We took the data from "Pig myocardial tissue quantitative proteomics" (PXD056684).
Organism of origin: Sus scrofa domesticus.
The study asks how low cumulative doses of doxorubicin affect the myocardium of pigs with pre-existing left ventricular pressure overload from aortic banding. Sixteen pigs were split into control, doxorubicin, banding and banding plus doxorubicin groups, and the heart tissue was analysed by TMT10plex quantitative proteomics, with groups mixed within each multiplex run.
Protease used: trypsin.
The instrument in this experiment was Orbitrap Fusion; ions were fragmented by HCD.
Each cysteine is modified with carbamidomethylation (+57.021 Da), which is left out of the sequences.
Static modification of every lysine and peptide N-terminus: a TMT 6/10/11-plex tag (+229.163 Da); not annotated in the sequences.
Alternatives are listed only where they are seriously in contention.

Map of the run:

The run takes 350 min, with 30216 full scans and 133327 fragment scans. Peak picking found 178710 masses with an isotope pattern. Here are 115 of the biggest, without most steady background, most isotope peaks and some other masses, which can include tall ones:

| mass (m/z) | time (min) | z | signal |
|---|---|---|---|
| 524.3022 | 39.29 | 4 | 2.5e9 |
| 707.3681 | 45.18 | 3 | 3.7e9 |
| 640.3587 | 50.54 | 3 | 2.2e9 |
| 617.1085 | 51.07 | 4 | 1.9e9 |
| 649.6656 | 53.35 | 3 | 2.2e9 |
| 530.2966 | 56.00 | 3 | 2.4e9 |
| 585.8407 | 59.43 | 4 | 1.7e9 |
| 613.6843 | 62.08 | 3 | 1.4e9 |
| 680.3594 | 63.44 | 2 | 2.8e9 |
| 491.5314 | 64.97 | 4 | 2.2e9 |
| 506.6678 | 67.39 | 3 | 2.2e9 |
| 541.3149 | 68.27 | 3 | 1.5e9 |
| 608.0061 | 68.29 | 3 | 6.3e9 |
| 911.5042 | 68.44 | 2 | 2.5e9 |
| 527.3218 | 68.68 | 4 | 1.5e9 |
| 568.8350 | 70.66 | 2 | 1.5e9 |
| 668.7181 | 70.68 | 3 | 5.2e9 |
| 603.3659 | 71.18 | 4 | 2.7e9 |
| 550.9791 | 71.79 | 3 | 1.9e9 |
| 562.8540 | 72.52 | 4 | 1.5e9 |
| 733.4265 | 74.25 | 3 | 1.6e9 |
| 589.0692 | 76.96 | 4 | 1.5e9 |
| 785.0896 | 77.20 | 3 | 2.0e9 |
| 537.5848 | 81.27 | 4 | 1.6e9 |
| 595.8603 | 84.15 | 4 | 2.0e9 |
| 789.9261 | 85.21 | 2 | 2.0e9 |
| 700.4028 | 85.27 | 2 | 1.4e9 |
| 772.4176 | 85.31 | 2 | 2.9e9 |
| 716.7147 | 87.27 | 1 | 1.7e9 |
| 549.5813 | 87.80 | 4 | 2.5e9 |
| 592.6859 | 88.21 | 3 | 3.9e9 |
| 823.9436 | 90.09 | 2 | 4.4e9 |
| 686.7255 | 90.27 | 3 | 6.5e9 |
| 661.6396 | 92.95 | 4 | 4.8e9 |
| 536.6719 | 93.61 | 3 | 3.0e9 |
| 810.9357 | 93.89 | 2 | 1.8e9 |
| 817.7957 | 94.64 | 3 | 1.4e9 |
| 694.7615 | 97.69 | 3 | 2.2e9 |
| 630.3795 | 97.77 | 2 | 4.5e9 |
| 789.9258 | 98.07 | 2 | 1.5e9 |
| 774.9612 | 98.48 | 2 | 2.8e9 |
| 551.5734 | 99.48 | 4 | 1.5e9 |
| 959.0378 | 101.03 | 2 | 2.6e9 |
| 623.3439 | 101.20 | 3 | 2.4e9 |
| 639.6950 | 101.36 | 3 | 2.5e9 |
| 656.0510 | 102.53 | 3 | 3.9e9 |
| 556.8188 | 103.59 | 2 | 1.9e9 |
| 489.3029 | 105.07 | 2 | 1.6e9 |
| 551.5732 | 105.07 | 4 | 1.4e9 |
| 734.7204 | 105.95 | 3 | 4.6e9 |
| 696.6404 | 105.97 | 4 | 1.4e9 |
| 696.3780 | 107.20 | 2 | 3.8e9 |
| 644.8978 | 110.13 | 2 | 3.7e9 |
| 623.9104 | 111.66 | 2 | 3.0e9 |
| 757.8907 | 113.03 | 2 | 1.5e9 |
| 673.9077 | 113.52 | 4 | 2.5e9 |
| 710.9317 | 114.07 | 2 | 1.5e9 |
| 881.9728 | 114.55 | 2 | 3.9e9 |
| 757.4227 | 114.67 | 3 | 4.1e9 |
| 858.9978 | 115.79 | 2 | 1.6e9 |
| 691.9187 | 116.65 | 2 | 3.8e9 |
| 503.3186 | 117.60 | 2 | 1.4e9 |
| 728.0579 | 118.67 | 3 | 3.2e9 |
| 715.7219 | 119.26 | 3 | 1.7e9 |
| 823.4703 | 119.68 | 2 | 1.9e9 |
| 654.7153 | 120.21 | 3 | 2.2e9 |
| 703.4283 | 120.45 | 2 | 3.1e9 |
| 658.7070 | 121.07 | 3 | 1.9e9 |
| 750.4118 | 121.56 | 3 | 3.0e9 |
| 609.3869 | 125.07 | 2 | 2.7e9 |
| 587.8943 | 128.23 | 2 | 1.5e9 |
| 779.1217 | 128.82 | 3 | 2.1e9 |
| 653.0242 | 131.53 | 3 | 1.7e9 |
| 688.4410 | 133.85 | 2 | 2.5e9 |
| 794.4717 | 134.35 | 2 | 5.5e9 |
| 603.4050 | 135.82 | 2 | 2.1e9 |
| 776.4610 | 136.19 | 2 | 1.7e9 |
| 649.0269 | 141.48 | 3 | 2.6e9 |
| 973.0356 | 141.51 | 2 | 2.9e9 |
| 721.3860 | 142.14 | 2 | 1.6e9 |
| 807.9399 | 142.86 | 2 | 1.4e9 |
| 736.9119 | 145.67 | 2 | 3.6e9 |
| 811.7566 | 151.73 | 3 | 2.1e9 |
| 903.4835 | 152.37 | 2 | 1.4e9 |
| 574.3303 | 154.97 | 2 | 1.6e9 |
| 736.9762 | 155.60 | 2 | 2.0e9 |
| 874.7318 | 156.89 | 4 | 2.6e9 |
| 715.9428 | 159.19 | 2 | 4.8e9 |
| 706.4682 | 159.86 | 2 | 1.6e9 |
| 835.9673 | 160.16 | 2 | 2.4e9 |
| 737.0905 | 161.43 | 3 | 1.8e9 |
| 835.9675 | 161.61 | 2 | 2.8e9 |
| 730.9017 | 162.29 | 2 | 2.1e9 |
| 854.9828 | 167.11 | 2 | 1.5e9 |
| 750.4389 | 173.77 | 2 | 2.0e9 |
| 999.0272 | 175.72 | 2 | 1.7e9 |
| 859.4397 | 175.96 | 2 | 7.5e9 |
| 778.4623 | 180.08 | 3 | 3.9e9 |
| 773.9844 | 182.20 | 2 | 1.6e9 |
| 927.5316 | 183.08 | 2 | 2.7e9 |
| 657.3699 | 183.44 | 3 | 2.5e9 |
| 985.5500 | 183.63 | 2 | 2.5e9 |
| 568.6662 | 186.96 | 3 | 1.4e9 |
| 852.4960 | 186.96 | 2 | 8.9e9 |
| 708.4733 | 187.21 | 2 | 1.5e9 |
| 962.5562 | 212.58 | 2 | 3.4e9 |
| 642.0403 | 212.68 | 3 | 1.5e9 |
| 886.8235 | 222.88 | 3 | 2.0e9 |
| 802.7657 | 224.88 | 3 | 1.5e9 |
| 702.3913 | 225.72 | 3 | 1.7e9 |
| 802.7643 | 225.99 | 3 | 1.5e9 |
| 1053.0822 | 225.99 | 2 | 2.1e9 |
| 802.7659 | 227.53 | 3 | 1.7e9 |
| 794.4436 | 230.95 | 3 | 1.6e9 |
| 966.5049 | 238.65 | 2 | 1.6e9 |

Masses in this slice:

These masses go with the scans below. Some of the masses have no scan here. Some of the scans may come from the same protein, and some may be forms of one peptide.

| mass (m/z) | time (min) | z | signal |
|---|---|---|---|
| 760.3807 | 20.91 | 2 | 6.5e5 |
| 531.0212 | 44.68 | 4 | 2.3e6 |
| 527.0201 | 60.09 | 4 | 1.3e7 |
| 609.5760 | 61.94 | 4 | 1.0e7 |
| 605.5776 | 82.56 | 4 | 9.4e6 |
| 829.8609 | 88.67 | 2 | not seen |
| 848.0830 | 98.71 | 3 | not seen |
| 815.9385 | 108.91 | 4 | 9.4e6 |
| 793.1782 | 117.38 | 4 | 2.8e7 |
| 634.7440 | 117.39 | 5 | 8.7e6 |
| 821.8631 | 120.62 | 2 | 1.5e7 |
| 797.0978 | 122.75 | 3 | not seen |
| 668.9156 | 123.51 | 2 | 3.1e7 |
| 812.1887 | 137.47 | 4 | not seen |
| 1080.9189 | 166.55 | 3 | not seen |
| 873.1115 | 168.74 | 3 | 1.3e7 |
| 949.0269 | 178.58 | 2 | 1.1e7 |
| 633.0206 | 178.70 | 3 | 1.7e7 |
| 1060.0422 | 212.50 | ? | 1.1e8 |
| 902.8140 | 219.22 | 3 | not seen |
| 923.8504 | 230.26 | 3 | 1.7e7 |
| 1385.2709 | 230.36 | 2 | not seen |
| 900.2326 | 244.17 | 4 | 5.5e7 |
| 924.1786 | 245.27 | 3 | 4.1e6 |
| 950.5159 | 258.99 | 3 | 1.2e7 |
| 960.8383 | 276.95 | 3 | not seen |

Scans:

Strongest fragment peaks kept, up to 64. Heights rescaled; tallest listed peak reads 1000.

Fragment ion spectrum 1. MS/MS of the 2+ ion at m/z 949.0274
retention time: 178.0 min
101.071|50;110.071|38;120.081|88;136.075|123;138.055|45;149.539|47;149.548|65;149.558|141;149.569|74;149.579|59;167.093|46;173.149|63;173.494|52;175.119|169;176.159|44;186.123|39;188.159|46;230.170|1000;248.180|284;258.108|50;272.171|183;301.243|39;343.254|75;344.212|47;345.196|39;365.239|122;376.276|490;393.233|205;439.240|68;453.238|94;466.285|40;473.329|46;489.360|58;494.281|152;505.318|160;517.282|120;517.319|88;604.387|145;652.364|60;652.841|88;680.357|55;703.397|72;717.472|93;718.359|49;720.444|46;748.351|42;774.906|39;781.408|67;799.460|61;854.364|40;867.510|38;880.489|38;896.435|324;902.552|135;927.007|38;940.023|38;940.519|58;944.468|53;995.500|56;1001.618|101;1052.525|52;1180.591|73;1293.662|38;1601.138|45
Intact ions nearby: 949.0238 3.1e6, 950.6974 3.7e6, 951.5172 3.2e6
Fragment annotation:
y1	376.276
y2	505.318
y3	604.387
y4	717.472
y6	902.552
y7	1001.618
b1	393.233
b2	494.281
b3	680.357
b4	781.408
b5	896.435
b6	995.500
b7	1052.525
b8	1180.591
b9	1293.662
a1	365.239
a2	466.285
a3	652.364
precursor-H2O++	940.023
precursor-NH3++	940.519
imm. Q	101.071
imm. Y	136.075
intact tag	230.170
Peptide matches:
- YTWTDVGQLVEK - almost certain, 99%

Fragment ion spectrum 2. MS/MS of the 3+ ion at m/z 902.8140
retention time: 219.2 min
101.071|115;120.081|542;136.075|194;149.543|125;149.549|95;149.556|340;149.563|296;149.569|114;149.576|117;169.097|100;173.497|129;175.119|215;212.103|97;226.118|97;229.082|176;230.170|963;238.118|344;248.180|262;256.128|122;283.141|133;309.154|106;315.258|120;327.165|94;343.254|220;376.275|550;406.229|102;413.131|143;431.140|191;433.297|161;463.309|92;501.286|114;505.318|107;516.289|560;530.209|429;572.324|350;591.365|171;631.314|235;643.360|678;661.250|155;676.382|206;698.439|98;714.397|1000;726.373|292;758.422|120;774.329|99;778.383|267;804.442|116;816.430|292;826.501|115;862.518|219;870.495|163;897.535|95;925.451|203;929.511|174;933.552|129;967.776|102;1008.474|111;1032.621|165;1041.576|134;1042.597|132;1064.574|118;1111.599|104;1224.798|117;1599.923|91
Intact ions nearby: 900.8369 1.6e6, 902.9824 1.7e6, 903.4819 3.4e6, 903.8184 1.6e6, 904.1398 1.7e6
Fragment annotation:
y1	376.275
y2	505.318
y4	676.382
y5	804.442
b1	343.254
b4	698.439
b5	826.501
b6	897.535
a1	315.258
imm. Q	101.071
imm. F	120.081
imm. Y	136.075
intact tag	230.170
Peptide matches:
- LNLQQAGSFQYYFLQGNEK - almost certain, 99%

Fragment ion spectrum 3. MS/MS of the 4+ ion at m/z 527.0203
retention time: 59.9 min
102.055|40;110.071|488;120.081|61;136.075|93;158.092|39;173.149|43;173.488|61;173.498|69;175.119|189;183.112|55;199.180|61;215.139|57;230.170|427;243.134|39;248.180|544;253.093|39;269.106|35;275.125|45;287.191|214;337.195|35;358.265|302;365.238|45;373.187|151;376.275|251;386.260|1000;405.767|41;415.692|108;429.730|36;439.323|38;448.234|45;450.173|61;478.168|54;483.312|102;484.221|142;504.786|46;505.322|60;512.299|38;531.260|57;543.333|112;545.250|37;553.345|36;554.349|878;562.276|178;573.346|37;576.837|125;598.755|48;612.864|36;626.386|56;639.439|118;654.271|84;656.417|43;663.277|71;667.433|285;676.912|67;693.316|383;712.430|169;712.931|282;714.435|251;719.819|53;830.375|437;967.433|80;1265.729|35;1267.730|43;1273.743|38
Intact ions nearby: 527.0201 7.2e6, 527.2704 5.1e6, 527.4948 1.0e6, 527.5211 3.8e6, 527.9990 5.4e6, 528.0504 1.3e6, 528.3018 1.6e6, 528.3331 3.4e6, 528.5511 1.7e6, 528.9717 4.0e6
Fragment annotation:
y1	175.119
y3	448.234
y4	562.276
y5	693.316
y6	830.375
y6++	415.692
y7	967.433
y7++	484.221
y9++	598.755
y10++	663.277
y11++	719.819
b1	287.191
b2	386.260
b3	483.312
b4	554.349
b5	667.433
y1-NH3	158.092
y4-NH3	545.250
y10-H2O++	654.271
a2	358.265
a5	639.439
internal IE-CO	215.139
internal IE	243.134
internal DH	253.093
internal HM	269.106
internal HH	275.125
imm. E	102.055
imm. H	110.071
intact tag	230.170
Peptide matches:
- GVPALIENDHHMNCIR - almost certain, 99%

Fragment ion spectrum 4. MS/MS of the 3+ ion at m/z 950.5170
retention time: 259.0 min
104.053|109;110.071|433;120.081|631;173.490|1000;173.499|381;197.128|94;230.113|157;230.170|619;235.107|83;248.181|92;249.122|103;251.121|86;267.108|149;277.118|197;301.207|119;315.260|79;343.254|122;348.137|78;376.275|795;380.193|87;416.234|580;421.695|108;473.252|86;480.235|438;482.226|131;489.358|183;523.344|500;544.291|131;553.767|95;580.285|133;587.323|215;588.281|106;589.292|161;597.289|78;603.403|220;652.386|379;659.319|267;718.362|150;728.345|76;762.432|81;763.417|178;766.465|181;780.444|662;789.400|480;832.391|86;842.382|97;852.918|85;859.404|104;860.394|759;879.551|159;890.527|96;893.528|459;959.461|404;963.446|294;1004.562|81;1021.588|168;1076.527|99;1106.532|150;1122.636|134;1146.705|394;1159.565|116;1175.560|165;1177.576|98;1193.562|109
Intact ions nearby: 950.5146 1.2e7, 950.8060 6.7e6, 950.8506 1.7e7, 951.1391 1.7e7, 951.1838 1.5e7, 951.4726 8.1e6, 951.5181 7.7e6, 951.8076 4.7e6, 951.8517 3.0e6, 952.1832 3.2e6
Fragment annotation: no ion series assigned
Peptide matches: no reliable match

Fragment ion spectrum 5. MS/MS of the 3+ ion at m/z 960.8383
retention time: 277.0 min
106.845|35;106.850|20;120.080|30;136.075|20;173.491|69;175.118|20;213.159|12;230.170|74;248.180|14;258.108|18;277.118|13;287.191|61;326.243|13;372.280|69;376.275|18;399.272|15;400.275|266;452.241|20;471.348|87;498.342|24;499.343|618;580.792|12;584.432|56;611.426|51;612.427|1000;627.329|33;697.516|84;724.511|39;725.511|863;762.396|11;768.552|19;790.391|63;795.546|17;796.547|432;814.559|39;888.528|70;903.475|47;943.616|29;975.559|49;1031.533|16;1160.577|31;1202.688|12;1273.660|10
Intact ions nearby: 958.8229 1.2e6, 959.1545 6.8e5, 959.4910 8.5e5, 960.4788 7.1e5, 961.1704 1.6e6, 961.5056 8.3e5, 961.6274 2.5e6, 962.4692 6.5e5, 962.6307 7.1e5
Fragment annotation:
y1	175.118
y8	888.528
y9	975.559
y11	1202.688
b1	287.191
b4	627.329
b5	790.391
b6	903.475
b7	1031.533
b8	1160.577
b9	1273.660
a5	762.396
imm. F	120.080
imm. Y	136.075
intact tag	230.170
Peptide matches:
- GPNEYIQEIEFENLSPGSVIIFR - highly likely, 90%

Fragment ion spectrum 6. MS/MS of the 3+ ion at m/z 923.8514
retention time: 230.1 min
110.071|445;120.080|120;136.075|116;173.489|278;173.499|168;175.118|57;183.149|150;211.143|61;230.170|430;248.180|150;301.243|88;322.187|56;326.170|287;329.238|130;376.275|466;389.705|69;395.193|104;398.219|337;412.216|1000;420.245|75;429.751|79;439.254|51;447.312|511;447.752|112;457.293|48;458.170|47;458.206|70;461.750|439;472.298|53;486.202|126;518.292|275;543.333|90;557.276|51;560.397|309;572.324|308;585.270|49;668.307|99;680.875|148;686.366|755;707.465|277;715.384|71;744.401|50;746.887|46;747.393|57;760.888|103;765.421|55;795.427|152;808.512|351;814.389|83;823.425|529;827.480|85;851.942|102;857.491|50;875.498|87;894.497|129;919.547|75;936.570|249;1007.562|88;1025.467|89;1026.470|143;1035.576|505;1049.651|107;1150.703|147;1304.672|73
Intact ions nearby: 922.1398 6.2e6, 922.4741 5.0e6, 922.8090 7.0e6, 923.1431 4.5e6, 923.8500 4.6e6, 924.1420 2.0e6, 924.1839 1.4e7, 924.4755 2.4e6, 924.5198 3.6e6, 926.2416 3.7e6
Fragment annotation:
y1	376.275
y2	447.312
y3	560.397
y4	707.465
y5	808.512
y6	936.570
y7	1049.651
y8	1150.703
b1	329.238
b3	457.293
b4	572.324
b5	686.366
b6	823.425
b6++	412.216
b7++	461.750
b8	1035.576
b8++	518.292
b11++	680.875
b12++	760.888
y6-NH3	919.547
b14-H2O++	851.942
a1	301.243
a6	795.427
internal LP-CO	183.149
internal LP	211.143
internal PLD	326.170
internal LPLD	439.254
internal PLDC	486.202
internal PLDCV	585.270
imm. H	110.071
imm. F	120.080
intact tag	230.170
Peptide matches:
- VGADNHVLPLDCVTLQTFLAK - almost certain, 99%

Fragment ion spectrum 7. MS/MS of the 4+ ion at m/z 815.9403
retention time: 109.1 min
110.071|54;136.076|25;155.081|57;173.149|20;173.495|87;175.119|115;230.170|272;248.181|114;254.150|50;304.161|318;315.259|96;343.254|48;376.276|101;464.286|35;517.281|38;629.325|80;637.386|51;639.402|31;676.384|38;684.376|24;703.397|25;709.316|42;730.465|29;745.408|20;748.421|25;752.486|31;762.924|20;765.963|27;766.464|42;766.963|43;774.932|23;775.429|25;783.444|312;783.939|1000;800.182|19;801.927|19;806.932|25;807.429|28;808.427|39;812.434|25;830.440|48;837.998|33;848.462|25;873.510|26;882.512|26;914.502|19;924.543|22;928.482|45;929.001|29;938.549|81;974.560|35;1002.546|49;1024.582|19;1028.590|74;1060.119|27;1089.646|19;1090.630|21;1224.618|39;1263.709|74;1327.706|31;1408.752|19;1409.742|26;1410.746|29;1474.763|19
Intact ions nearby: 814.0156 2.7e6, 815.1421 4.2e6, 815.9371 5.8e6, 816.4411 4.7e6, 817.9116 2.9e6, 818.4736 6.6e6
Fragment annotation:
y1	376.276
y4	637.386
b4++	464.286
b10++	801.927
b11++	830.440
b16+++	745.408
imm. H	110.071
intact tag	230.170
Peptide matches:
- QKPDGVFEENGPVIHQEM(+15.99)IGGFK with an M+1 precursor - more likely than not, 75%
- QKPDGVFEENGP(+15.99)VIHQEMIGGFK with an M+1 precursor - less likely, 15%
Localization is not certain.

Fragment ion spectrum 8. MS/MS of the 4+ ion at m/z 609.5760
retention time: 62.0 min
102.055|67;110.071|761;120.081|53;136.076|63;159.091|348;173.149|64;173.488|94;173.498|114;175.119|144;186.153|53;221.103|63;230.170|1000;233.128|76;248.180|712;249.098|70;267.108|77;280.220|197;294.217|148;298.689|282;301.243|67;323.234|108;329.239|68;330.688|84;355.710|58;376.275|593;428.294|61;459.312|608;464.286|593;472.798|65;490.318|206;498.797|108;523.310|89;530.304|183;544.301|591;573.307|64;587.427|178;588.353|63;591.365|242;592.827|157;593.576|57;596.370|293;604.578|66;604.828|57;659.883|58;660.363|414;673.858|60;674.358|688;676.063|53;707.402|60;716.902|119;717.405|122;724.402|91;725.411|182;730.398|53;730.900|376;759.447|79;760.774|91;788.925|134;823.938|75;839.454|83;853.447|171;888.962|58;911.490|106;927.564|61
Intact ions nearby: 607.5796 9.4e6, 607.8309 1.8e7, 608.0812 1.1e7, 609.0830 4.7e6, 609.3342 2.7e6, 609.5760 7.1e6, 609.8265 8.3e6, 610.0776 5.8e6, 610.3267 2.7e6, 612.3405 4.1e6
Fragment annotation:
y1	376.275
y2	523.310
y3	660.363
y3++	330.688
b1	587.427
b1++	294.217
b4	927.564
b4++	464.286
b5++	544.301
b6++	592.827
b7++	674.358
b8++	730.900
b9++	823.938
y2-CH4SO	459.312
y3-CH4SO	596.370
y3-CH4SO++	298.689
y4-CH4SO	725.411
y5-CH4SO	911.490
precursor-CH4SO++++	593.576
internal EH-H2O	249.098
internal EH	267.108
imm. E	102.055
imm. H	110.071
imm. Y	136.076
imm. W	159.091
intact tag	230.170
Peptide matches:
- KPQDCPYLWEHM(+15.99)K - almost certain, 99%

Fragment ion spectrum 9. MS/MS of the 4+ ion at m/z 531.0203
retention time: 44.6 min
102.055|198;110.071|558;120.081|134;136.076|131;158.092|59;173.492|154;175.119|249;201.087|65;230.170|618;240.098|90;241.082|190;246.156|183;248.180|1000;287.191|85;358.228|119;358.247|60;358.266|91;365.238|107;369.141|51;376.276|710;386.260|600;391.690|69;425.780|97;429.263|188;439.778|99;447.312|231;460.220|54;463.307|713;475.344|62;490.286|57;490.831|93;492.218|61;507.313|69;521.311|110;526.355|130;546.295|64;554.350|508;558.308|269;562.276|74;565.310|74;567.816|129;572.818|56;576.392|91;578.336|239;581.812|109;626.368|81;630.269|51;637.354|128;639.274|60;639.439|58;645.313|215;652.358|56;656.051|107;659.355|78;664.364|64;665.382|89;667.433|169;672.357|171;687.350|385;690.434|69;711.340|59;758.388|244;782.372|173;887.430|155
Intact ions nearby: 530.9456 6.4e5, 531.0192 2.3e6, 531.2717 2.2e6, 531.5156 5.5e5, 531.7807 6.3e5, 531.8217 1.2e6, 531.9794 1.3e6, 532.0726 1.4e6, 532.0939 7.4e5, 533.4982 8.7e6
Against scan 3, the neutral mass is about 16.00 Da heavier. The peaks in common include scan 3's b1, b2, b4, b5, y1 and y4. Moved by the same mass, divided by the ion's charge: that scan's y7++ to 492.218.
Fragment annotation:
y1	175.119
y4	562.276
y7++	492.218
b1	287.191
b2	386.260
b4	554.350
b5	667.433
y1-NH3	158.092
y5-CH4SO	645.313
y6-CH4SO	782.372
y7-CH4SO++	460.220
a2	358.266
a4	526.355
a5	639.439
imm. E	102.055
imm. H	110.071
intact tag	230.170
Peptide matches:
- GVPALIENDHHM(+15.99)NCIR - highly likely, 90%
Apparently also in the isolation window: QAEEAEEQANTNLSK, charge 4, m/z 530.78; its peaks: y1 376.276, b2 429.263, y2 463.307, b3 558.308, y3 576.392, b4 687.350, y4 690.434, b5 758.388, b6 887.430

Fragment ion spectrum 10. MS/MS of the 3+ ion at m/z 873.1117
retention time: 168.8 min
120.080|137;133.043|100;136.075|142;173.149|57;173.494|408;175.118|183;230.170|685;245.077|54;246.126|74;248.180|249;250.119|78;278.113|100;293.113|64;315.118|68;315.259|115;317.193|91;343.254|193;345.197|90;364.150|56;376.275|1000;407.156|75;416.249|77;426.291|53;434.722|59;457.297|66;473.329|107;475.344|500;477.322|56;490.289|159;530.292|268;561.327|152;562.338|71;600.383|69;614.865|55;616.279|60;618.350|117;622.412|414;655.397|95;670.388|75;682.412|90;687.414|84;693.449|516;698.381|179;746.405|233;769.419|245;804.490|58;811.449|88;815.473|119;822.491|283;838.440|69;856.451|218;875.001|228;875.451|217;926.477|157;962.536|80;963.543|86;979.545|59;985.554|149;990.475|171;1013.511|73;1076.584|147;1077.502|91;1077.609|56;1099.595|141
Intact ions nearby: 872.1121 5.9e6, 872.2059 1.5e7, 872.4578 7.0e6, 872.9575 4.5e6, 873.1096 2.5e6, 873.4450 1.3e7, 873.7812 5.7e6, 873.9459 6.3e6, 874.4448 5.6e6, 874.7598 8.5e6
Fragment annotation:
y1	175.118
y3	317.193
y6	600.383
y7	687.414
y8	815.473
y9	962.536
y10	1076.584
b1	416.249
b2	530.292
b4	698.381
b5	769.419
b6	856.451
y7-NH3	670.388
b6-H2O	838.440
imm. F	120.080
intact tag	230.170
y9 M+1	963.543
Peptide matches:
- WNPAASPSDTGEVNFQSGIIAAR - almost certain, 99%

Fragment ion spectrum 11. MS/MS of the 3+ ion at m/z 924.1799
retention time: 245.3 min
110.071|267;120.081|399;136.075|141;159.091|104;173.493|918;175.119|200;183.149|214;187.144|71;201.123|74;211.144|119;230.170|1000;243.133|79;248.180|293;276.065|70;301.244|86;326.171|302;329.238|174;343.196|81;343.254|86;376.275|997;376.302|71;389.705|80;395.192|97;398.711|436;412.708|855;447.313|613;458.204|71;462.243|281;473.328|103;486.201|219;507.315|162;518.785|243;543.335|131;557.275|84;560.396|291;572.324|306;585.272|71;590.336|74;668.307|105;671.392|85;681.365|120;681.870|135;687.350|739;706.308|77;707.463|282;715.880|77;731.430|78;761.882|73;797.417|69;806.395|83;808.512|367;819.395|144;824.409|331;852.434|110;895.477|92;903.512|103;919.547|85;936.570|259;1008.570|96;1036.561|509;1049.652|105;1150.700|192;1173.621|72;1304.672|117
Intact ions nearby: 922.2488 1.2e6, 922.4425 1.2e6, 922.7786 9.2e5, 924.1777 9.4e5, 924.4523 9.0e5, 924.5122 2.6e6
Compared with scan 6, the neutral mass is about 0.99 Da heavier. Shared peaks include scan 6's y1, y2, y3, y4, y5, y6, y7 and y8. Shifted by that mass, divided by the ion's charge: that scan's b5 to 687.350, b6 to 824.409, b6++ to 412.708, b7++ to 462.243, b8 to 1036.561.
Fragment annotation:
y1	376.275
y2	447.313
y3	560.396
y4	707.463
y5	808.512
y6	936.570
y7	1049.652
y8	1150.700
b1	329.238
b4	572.324
b5	687.350
b6	824.409
b6++	412.708
b7++	462.243
b8	1036.561
b8++	518.785
b11++	681.365
y6-NH3	919.547
b6-H2O	806.395
b14-H2O++	852.434
a1	301.244
a8	1008.570
internal LP-CO	183.149
internal VT	201.123
internal LP	211.144
internal DC	276.065
internal PLD	326.171
internal TLQ	343.196
internal PLDC	486.201
internal PLDCV	585.272
imm. H	110.071
imm. F	120.081
intact tag	230.170
b11++ M+1	681.870
Peptide matches:
- VGADN(+0.98)HVLPLDCVTLQTFLAK - almost certain, 99%

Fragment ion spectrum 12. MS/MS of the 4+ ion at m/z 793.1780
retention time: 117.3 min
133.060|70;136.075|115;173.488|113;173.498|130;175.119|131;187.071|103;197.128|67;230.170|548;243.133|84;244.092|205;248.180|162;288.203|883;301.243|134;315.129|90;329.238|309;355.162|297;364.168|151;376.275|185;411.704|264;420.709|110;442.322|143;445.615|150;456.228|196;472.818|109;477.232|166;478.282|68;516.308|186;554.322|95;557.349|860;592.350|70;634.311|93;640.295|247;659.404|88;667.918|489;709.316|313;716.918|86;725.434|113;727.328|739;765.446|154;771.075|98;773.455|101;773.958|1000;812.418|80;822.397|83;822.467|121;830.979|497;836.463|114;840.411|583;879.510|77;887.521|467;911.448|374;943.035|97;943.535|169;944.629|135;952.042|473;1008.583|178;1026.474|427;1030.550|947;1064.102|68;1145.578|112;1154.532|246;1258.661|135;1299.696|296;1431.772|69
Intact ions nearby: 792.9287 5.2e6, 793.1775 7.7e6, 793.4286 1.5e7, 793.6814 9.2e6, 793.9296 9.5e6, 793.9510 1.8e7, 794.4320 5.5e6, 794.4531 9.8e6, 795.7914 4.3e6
Fragment annotation:
y1	376.275
y4	944.629
y4++	472.818
y7++	667.918
y7+++	445.615
y8++	725.434
y9++	773.958
y9+++	516.308
y10++	830.979
y10+++	554.322
y11++	887.521
y12++	952.042
y13++	1008.583
b2	477.232
b3	640.295
b4	727.328
b5	840.411
b6	911.448
b7	1026.474
b8	1154.532
y7-NH3++	659.404
y8-NH3++	716.918
y9-NH3++	765.446
y10-NH3++	822.467
y12-H2O++	943.035
y12-NH3++	943.535
y14-NH3++	1064.102
b4-H2O	709.316
b5-H2O	822.397
a5	812.418
internal AD	187.071
internal LE	243.133
internal DQ	244.092
internal ADQ	315.129
imm. Y	136.075
intact tag	230.170
Peptide matches:
- SCYSLADQLELNPDFSRPNKK - almost certain, 99%
Apparently also in the isolation window: VIDPATATSVDLR, charge 2, m/z 793.95; its peaks: y1 175.119, y2 288.203, b2 442.322, b3 557.349, y10 1030.550, y11 1145.578, y12 1258.661, b11 1299.696

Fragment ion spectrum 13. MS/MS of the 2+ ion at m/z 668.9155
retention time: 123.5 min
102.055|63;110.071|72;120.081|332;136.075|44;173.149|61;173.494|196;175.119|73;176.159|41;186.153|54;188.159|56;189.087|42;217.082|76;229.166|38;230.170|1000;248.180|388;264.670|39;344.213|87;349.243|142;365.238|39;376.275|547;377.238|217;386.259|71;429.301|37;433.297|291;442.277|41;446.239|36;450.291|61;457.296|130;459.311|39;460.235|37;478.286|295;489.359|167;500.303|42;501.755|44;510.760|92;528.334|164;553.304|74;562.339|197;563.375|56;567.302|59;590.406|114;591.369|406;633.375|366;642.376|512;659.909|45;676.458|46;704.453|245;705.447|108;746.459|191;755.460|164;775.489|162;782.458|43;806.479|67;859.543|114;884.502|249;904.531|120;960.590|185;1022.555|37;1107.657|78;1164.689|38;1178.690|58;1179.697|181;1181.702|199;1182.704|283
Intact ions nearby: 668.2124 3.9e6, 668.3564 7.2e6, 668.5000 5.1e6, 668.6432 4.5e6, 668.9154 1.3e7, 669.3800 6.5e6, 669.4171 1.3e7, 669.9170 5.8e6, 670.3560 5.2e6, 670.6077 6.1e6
Fragment annotation:
y1	376.275
y2	433.297
y3	562.339
y4	633.375
y5	746.459
y6	859.543
y7	960.590
b1	377.238
b2	478.286
b3	591.369
b4	704.453
b5	775.489
b6	904.531
a1	349.243
a2	450.291
a3	563.375
a4	676.458
precursor-H2O++	659.909
imm. E	102.055
imm. F	120.081
intact tag	230.170
Peptide matches:
- FTLIAEGK - almost certain, 99%

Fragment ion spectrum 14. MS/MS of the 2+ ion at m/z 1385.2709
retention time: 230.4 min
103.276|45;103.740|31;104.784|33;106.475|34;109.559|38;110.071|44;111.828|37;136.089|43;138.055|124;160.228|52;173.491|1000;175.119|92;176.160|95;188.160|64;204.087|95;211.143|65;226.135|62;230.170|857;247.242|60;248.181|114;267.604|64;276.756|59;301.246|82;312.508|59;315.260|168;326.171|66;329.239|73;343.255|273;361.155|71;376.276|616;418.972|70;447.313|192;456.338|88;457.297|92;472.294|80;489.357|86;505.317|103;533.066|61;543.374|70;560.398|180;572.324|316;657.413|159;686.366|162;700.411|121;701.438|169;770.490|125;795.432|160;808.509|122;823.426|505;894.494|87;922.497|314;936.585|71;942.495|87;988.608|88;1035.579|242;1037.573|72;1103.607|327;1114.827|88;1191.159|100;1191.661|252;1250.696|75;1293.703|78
Same neutral mass as scan 6, in a different charge state and at about the same time. Recurring here: scan 6's b4, b5, b6, b8, y1, y2, y3 and y5.
Fragment annotation:
y1	376.276
y2	447.313
y3	560.398
y5	808.509
b1	329.239
b3	457.297
b4	572.324
b5	686.366
b6	823.426
b7	922.497
b8	1035.579
y3-NH3	543.374
a1	301.246
a6	795.432
a7	894.494
internal PLD	326.171
internal CVT	361.155
imm. H	110.071
intact tag	230.170
Peptide matches:
- VGADNHVLPLDCVTLQTFLAK - almost certain, 99%

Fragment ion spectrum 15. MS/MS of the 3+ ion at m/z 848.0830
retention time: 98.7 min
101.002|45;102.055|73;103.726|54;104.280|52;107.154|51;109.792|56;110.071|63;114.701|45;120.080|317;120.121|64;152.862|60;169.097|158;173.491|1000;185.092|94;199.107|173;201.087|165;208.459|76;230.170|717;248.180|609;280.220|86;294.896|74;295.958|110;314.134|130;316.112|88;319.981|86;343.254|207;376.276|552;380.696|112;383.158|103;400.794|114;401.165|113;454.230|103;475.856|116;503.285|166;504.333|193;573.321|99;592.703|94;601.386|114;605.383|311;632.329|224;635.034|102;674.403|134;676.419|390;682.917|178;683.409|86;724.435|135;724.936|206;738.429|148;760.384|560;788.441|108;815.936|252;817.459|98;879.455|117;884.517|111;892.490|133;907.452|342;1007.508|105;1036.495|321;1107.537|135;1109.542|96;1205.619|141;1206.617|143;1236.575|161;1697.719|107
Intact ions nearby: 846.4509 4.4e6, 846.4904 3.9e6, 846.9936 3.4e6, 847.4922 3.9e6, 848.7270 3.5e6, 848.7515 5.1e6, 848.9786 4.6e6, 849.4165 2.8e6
Fragment annotation:
y1	376.276
y2	504.333
y3	605.383
y4	676.419
y6	892.490
y7	1007.508
y9	1205.619
b1	343.254
b2	503.285
b3	632.329
b4	760.384
b5	907.452
b6	1036.495
b7	1107.537
b8	1236.575
y5-NH3	788.441
a5	879.455
internal PTD	314.134
internal PTDS	401.165
imm. E	102.055
imm. F	120.080
intact tag	230.170
y9 M+1	1206.617
Peptide matches:
- ICEQFEAETPTDSEATQK - almost certain, 99%

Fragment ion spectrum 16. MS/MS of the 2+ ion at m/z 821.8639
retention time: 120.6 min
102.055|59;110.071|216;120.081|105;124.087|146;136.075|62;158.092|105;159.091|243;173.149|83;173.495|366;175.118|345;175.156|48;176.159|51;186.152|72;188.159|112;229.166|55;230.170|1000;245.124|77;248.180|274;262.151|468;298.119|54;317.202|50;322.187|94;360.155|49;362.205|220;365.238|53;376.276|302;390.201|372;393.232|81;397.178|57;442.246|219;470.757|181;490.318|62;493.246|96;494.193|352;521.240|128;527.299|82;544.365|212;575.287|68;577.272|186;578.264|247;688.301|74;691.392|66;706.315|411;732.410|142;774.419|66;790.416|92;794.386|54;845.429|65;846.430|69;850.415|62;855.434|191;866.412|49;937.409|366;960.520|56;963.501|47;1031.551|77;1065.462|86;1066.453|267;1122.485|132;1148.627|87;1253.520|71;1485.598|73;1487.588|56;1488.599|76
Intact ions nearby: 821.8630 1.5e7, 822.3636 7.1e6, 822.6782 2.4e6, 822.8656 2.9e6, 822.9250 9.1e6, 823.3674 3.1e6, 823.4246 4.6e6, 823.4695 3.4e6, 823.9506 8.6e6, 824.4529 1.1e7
Fragment annotation:
y1	175.118
y2	262.151
y4	577.272
y5	706.315
y8	1065.462
y9	1122.485
y10	1253.520
b1	390.201
b2	521.240
b3	578.264
b6	937.409
b7	1066.453
y1-NH3	158.092
y2-NH3	245.124
y5-H2O	688.301
a1	362.205
a2	493.246
internal PFD	360.155
imm. E	102.055
imm. F	120.081
imm. W	159.091
intact tag	230.170
Peptide matches:
- CMGPFDEWESR - almost certain, 99%

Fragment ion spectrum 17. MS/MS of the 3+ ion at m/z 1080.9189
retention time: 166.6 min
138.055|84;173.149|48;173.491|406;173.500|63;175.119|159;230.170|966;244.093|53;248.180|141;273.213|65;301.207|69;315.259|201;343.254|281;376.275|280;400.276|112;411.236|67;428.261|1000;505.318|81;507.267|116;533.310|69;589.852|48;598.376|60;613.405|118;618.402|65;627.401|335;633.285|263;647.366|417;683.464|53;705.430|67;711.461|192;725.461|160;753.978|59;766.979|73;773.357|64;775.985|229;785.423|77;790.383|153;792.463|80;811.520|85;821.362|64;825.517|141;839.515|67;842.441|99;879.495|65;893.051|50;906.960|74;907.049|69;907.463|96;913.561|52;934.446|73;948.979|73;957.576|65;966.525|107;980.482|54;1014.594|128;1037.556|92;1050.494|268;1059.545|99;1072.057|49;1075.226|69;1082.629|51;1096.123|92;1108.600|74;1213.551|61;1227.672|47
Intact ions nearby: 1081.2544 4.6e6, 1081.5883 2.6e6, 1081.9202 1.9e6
Fragment annotation:
y1	175.119
y4	507.267
y7	790.383
y9	1050.494
y10	1213.551
b1	343.254
b2	400.276
b4	598.376
b5	711.461
b6	839.515
b8++	627.401
b10++	725.461
b11++	775.985
b12++	825.517
b13++	907.049
b14++	957.576
b15++	1014.594
b16++	1096.123
y7-NH3	773.357
b8-H2O++	618.402
b11-H2O++	766.979
a1	315.259
a5	683.464
a6	811.520
intact tag	230.170
Peptide matches:
- LGPTLQGKPVTVYTNYPYPGEAFNR - almost certain, 99%
Apparently also in the isolation window: ACGDSTLTQITAGLDPVGR, charge 2, m/z 1081.06; its peaks: y4 428.261, b4 633.285, b6 821.362, b7 934.446, y12 1227.672

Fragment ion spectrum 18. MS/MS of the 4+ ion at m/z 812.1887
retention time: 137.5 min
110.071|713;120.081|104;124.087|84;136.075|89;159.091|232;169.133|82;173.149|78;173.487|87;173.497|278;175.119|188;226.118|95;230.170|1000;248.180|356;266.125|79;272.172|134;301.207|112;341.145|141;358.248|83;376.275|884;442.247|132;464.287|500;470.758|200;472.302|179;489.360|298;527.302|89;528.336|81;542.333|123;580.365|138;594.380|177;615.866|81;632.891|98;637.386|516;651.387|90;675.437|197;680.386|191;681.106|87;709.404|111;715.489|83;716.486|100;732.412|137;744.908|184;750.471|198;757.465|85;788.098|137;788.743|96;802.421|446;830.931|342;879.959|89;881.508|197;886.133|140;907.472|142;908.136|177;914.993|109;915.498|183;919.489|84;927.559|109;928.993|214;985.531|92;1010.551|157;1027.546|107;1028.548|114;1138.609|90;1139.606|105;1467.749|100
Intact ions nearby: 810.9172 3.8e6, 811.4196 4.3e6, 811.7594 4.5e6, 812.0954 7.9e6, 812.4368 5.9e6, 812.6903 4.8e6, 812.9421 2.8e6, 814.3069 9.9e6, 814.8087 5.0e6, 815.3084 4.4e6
Fragment annotation:
y1	376.275
y3	580.365
y4	637.386
y5	750.471
y6	881.508
y7	1010.551
y8	1138.609
b2	715.489
b2++	358.248
b4	927.559
b4++	464.287
b6++	542.333
b7++	615.866
b8++	680.386
b9++	744.908
b10++	802.421
b11++	830.931
b13++	928.993
b14++	985.531
b17+++	788.743
b21+++	908.136
internal HQ	266.125
imm. H	110.071
imm. F	120.081
intact tag	230.170
b2 M+1	716.486
y8 M+1	1139.606
Peptide matches:
- QKPDGVFEEN(+0.98)GPVIHQEMIGGFK with an M+1 precursor - highly likely, 90%

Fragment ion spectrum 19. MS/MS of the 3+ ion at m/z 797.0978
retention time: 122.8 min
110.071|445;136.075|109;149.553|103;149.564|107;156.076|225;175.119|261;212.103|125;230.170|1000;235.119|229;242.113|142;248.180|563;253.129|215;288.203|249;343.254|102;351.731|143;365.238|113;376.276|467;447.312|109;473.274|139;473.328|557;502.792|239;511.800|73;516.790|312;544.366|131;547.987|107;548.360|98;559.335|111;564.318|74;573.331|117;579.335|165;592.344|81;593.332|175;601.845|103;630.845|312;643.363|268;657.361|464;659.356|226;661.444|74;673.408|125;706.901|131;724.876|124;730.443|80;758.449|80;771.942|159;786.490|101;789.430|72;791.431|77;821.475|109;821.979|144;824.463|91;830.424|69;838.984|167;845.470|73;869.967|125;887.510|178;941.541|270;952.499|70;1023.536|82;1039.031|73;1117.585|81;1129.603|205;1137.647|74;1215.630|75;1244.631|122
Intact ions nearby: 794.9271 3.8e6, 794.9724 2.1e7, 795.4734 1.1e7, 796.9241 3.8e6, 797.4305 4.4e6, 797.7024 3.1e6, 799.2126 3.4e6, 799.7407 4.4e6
Fragment annotation:
y1	175.119
y2	288.203
y6	730.443
y8	941.541
y10	1129.603
y11	1244.631
b2++	351.731
b4++	473.274
b5++	516.790
b6++	573.331
b7++	630.845
b8++	659.356
b9++	724.876
b11++	830.424
intact tag	230.170
Peptide matches:
- KDENSIN(+0.98)GMPNITVEIR - almost certain, 99%

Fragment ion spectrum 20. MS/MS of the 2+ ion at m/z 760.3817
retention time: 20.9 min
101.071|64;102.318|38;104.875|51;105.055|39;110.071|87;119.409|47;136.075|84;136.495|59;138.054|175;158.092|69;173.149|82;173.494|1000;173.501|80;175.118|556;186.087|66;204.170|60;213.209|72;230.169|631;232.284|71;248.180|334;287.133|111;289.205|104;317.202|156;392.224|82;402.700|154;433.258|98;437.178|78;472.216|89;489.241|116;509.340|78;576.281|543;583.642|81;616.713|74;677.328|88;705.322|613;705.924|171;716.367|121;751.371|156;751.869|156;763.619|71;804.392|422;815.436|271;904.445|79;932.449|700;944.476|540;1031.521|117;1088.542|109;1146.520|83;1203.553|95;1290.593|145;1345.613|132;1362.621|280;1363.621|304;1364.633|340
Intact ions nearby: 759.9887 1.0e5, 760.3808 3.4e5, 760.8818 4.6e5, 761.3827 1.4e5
Fragment annotation:
y1	175.118
y4	489.241
y6	716.367
y7	815.436
y8	944.476
y11	1203.553
b1	317.202
b4	576.281
b5	705.322
b6	804.392
b7	932.449
b8	1031.521
b9	1088.542
y1-NH3	158.092
y2-NH3	287.133
y4-NH3	472.216
a1	289.205
a3	433.258
a5	677.328
precursor-H2O++	751.371
precursor-NH3++	751.869
internal GQ	186.087
imm. Q	101.071
intact tag	230.169
Peptide matches:
- SGSDEVQVGQER - almost certain, 99%

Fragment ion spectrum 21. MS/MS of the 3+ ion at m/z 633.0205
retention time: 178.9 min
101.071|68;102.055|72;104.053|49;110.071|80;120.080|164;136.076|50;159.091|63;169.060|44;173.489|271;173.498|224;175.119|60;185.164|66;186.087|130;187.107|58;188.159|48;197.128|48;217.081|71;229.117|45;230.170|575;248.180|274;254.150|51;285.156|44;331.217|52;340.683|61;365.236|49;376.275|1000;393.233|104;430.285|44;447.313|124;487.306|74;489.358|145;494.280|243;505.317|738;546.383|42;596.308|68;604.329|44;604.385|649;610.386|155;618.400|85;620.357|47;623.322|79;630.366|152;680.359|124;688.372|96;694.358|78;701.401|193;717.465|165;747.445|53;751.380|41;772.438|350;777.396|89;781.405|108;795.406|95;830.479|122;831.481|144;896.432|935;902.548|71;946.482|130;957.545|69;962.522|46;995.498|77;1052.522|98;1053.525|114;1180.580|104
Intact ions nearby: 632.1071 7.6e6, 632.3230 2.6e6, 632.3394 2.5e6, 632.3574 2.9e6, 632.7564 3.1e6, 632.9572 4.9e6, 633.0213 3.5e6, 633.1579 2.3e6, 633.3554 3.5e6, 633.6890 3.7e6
The same neutral mass as scan 1, at another charge. Recurring here: scan 1's b6, b7, b8, y1, y2, y3, y4 and y6.
Fragment annotation:
y1	376.275
y2	505.317
y3	604.385
y4	717.465
y6	902.548
b1	393.233
b2	494.280
b3	680.359
b4	781.405
b5	896.432
b6	995.498
b7	1052.522
b8	1180.580
y2-H2O	487.306
a1	365.236
internal GQ	186.087
internal TD	217.081
internal VE	229.117
internal VGQ	285.156
imm. Q	101.071
imm. E	102.055
imm. Y	136.076
imm. W	159.091
intact tag	230.170
b7 M+1	1053.525
Peptide matches:
- YTWTDVGQLVEK - almost certain, 99%

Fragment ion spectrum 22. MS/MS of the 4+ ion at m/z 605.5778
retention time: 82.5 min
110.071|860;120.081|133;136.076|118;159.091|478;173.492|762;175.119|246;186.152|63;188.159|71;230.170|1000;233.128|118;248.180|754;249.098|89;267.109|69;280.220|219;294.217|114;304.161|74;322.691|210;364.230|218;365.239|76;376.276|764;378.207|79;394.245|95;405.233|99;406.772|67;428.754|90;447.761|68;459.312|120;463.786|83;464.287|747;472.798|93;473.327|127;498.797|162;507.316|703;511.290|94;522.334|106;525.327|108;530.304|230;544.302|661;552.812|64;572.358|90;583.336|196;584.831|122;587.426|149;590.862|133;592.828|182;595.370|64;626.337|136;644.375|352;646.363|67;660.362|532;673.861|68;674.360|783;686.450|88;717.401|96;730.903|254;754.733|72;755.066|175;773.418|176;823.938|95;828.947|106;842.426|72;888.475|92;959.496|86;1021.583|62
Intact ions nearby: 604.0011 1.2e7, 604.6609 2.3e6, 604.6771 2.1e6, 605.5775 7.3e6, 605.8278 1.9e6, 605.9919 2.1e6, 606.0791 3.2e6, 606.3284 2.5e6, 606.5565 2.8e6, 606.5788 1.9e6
Compared with scan 8, this peptide measures about 15.99 Da lighter. Recurring here: scan 8's b1++, b4++, b5++, b6++, b7++, b8++, b9++ and y1. Shifted by that mass, divided by the ion's charge: scan 8's y2 to 507.316, y3 to 644.375, y3++ to 322.691.
Fragment annotation:
y1	376.276
y2	507.316
y3	644.375
y3++	322.691
y4	773.418
y5	959.496
b1	587.426
b1++	294.217
b3++	406.772
b4++	464.287
b5++	544.302
b6++	592.828
b7++	674.360
b8++	730.903
b9++	823.938
y4-H2O++	378.207
internal EH-H2O	249.098
internal EH	267.109
imm. H	110.071
imm. Y	136.076
imm. W	159.091
intact tag	230.170
Peptide matches:
- KPQDCPYLWEHMK - almost certain, 99%

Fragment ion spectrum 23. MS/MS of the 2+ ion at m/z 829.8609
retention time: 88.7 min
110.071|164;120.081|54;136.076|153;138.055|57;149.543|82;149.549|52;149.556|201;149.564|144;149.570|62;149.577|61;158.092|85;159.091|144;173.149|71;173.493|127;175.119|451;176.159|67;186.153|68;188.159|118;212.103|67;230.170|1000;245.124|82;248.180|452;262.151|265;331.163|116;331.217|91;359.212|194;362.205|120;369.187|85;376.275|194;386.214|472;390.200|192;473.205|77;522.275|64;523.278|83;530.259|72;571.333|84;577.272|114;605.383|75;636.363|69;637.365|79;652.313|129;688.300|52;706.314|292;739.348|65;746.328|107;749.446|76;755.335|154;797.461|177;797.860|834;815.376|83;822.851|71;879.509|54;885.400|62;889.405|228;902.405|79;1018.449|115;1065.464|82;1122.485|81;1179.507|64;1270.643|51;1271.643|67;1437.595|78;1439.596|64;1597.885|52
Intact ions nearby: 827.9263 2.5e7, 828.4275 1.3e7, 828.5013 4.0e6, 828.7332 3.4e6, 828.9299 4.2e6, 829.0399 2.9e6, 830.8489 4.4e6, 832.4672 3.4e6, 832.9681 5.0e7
Compared with scan 16, this peptide measures about 15.99 Da heavier. The peaks in common include that scan's b1, y1, y2, y4, y5, y8 and y9.
Fragment annotation:
y1	175.119
y2	262.151
y4	577.272
y5	706.314
y8	1065.464
y9	1122.485
b1	390.200
y1-NH3	158.092
y2-NH3	245.124
y5-H2O	688.300
b3-CH4SO	530.259
b6-CH4SO	889.405
b7-CH4SO	1018.449
a1	362.205
precursor-CH4SO++	797.860
imm. F	120.081
imm. W	159.091
intact tag	230.170
Peptide matches:
- CM(+15.99)GPFDEWESR - almost certain, 99%

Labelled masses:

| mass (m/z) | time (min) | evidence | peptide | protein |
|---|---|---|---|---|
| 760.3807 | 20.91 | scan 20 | SGSDEVQVGQER | C3 |
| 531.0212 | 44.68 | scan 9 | GVPALIENDHHM(+15.99)NCIR | Glycogen debranching enzyme (A0A8D2C351) |
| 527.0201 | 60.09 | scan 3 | GVPALIENDHHMNCIR | Glycogen debranching enzyme (A0A8D2C351) |
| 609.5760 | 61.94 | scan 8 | KPQDCPYLWEHM(+15.99)K | Glycogen debranching enzyme (A0A8D2C351) |
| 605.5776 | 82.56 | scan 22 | KPQDCPYLWEHMK | Glycogen debranching enzyme (A0A8D2C351) |
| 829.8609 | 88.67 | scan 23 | CM(+15.99)GPFDEWESR | Glycogen debranching enzyme (A0A8D2C351) |
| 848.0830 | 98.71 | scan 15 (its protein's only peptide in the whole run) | ICEQFEAETPTDSEATQK | Peroxisomal biogenesis factor 19 (A0A8D0LHG3) (rests on one peptide) |
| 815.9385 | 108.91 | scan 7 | QKPDGVFEENGPVIHQEM(+15.99)IGGFK with an M+1 precursor (site uncertain) | C3 |
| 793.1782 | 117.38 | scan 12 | SCYSLADQLELNPDFSRPNKK | Glycogen debranching enzyme (A0A8D2C351) |
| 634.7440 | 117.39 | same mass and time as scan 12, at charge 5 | SCYSLADQLELNPDFSRPNKK | Glycogen debranching enzyme (A0A8D2C351) |
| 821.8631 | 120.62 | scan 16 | CMGPFDEWESR | Glycogen debranching enzyme (A0A8D2C351) |
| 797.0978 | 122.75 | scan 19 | KDENSIN(+0.98)GMPNITVEIR | Glycogen debranching enzyme (A0A8D2C351) |
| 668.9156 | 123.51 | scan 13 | FTLIAEGK | C3 |
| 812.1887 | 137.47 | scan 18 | QKPDGVFEEN(+0.98)GPVIHQEMIGGFK with an M+1 precursor | C3 |
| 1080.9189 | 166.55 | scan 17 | LGPTLQGKPVTVYTNYPYPGEAFNR | Glycogen debranching enzyme (A0A8D2C351) |
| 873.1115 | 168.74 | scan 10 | WNPAASPSDTGEVNFQSGIIAAR | Glycogen debranching enzyme (A0A8D2C351) |
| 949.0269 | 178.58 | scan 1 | YTWTDVGQLVEK | Glycogen debranching enzyme (A0A8D2C351) |
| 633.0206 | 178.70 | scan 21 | YTWTDVGQLVEK | Glycogen debranching enzyme (A0A8D2C351) |
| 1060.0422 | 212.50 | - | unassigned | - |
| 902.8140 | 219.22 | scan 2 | LNLQQAGSFQYYFLQGNEK | Glycogen debranching enzyme (A0A8D2C351) |
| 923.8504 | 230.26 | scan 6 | VGADNHVLPLDCVTLQTFLAK | Glycogen debranching enzyme (A0A8D2C351) |
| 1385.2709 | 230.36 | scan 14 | VGADNHVLPLDCVTLQTFLAK | Glycogen debranching enzyme (A0A8D2C351) |
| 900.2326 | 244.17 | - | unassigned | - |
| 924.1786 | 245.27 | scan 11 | VGADN(+0.98)HVLPLDCVTLQTFLAK | Glycogen debranching enzyme (A0A8D2C351) |
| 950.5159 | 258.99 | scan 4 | unassigned | - |
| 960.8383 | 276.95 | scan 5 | GPNEYIQEIEFENLSPGSVIIFR | Glycogen debranching enzyme (A0A8D2C351) |

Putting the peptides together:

- Scans 1, 2, 3, 5, 6, 8, 9, 10, 11, 12, 14, 16, 17, 19, 21, 22 and 23: 11 peptides of Glycogen debranching enzyme (A0A8D2C351). These scans cover residues 35-59, 83-101, 115-146, 171-203, 270-285, 507-519, 689-711, 800-816 and 836-858 of its 1541 residues.
- Scans 7, 13, 18 and 20: 3 peptides of Complement C3 (C3, P01025). These scans cover residues 1110-1132, 1328-1335 and 1569-1580 of its 1661 residues.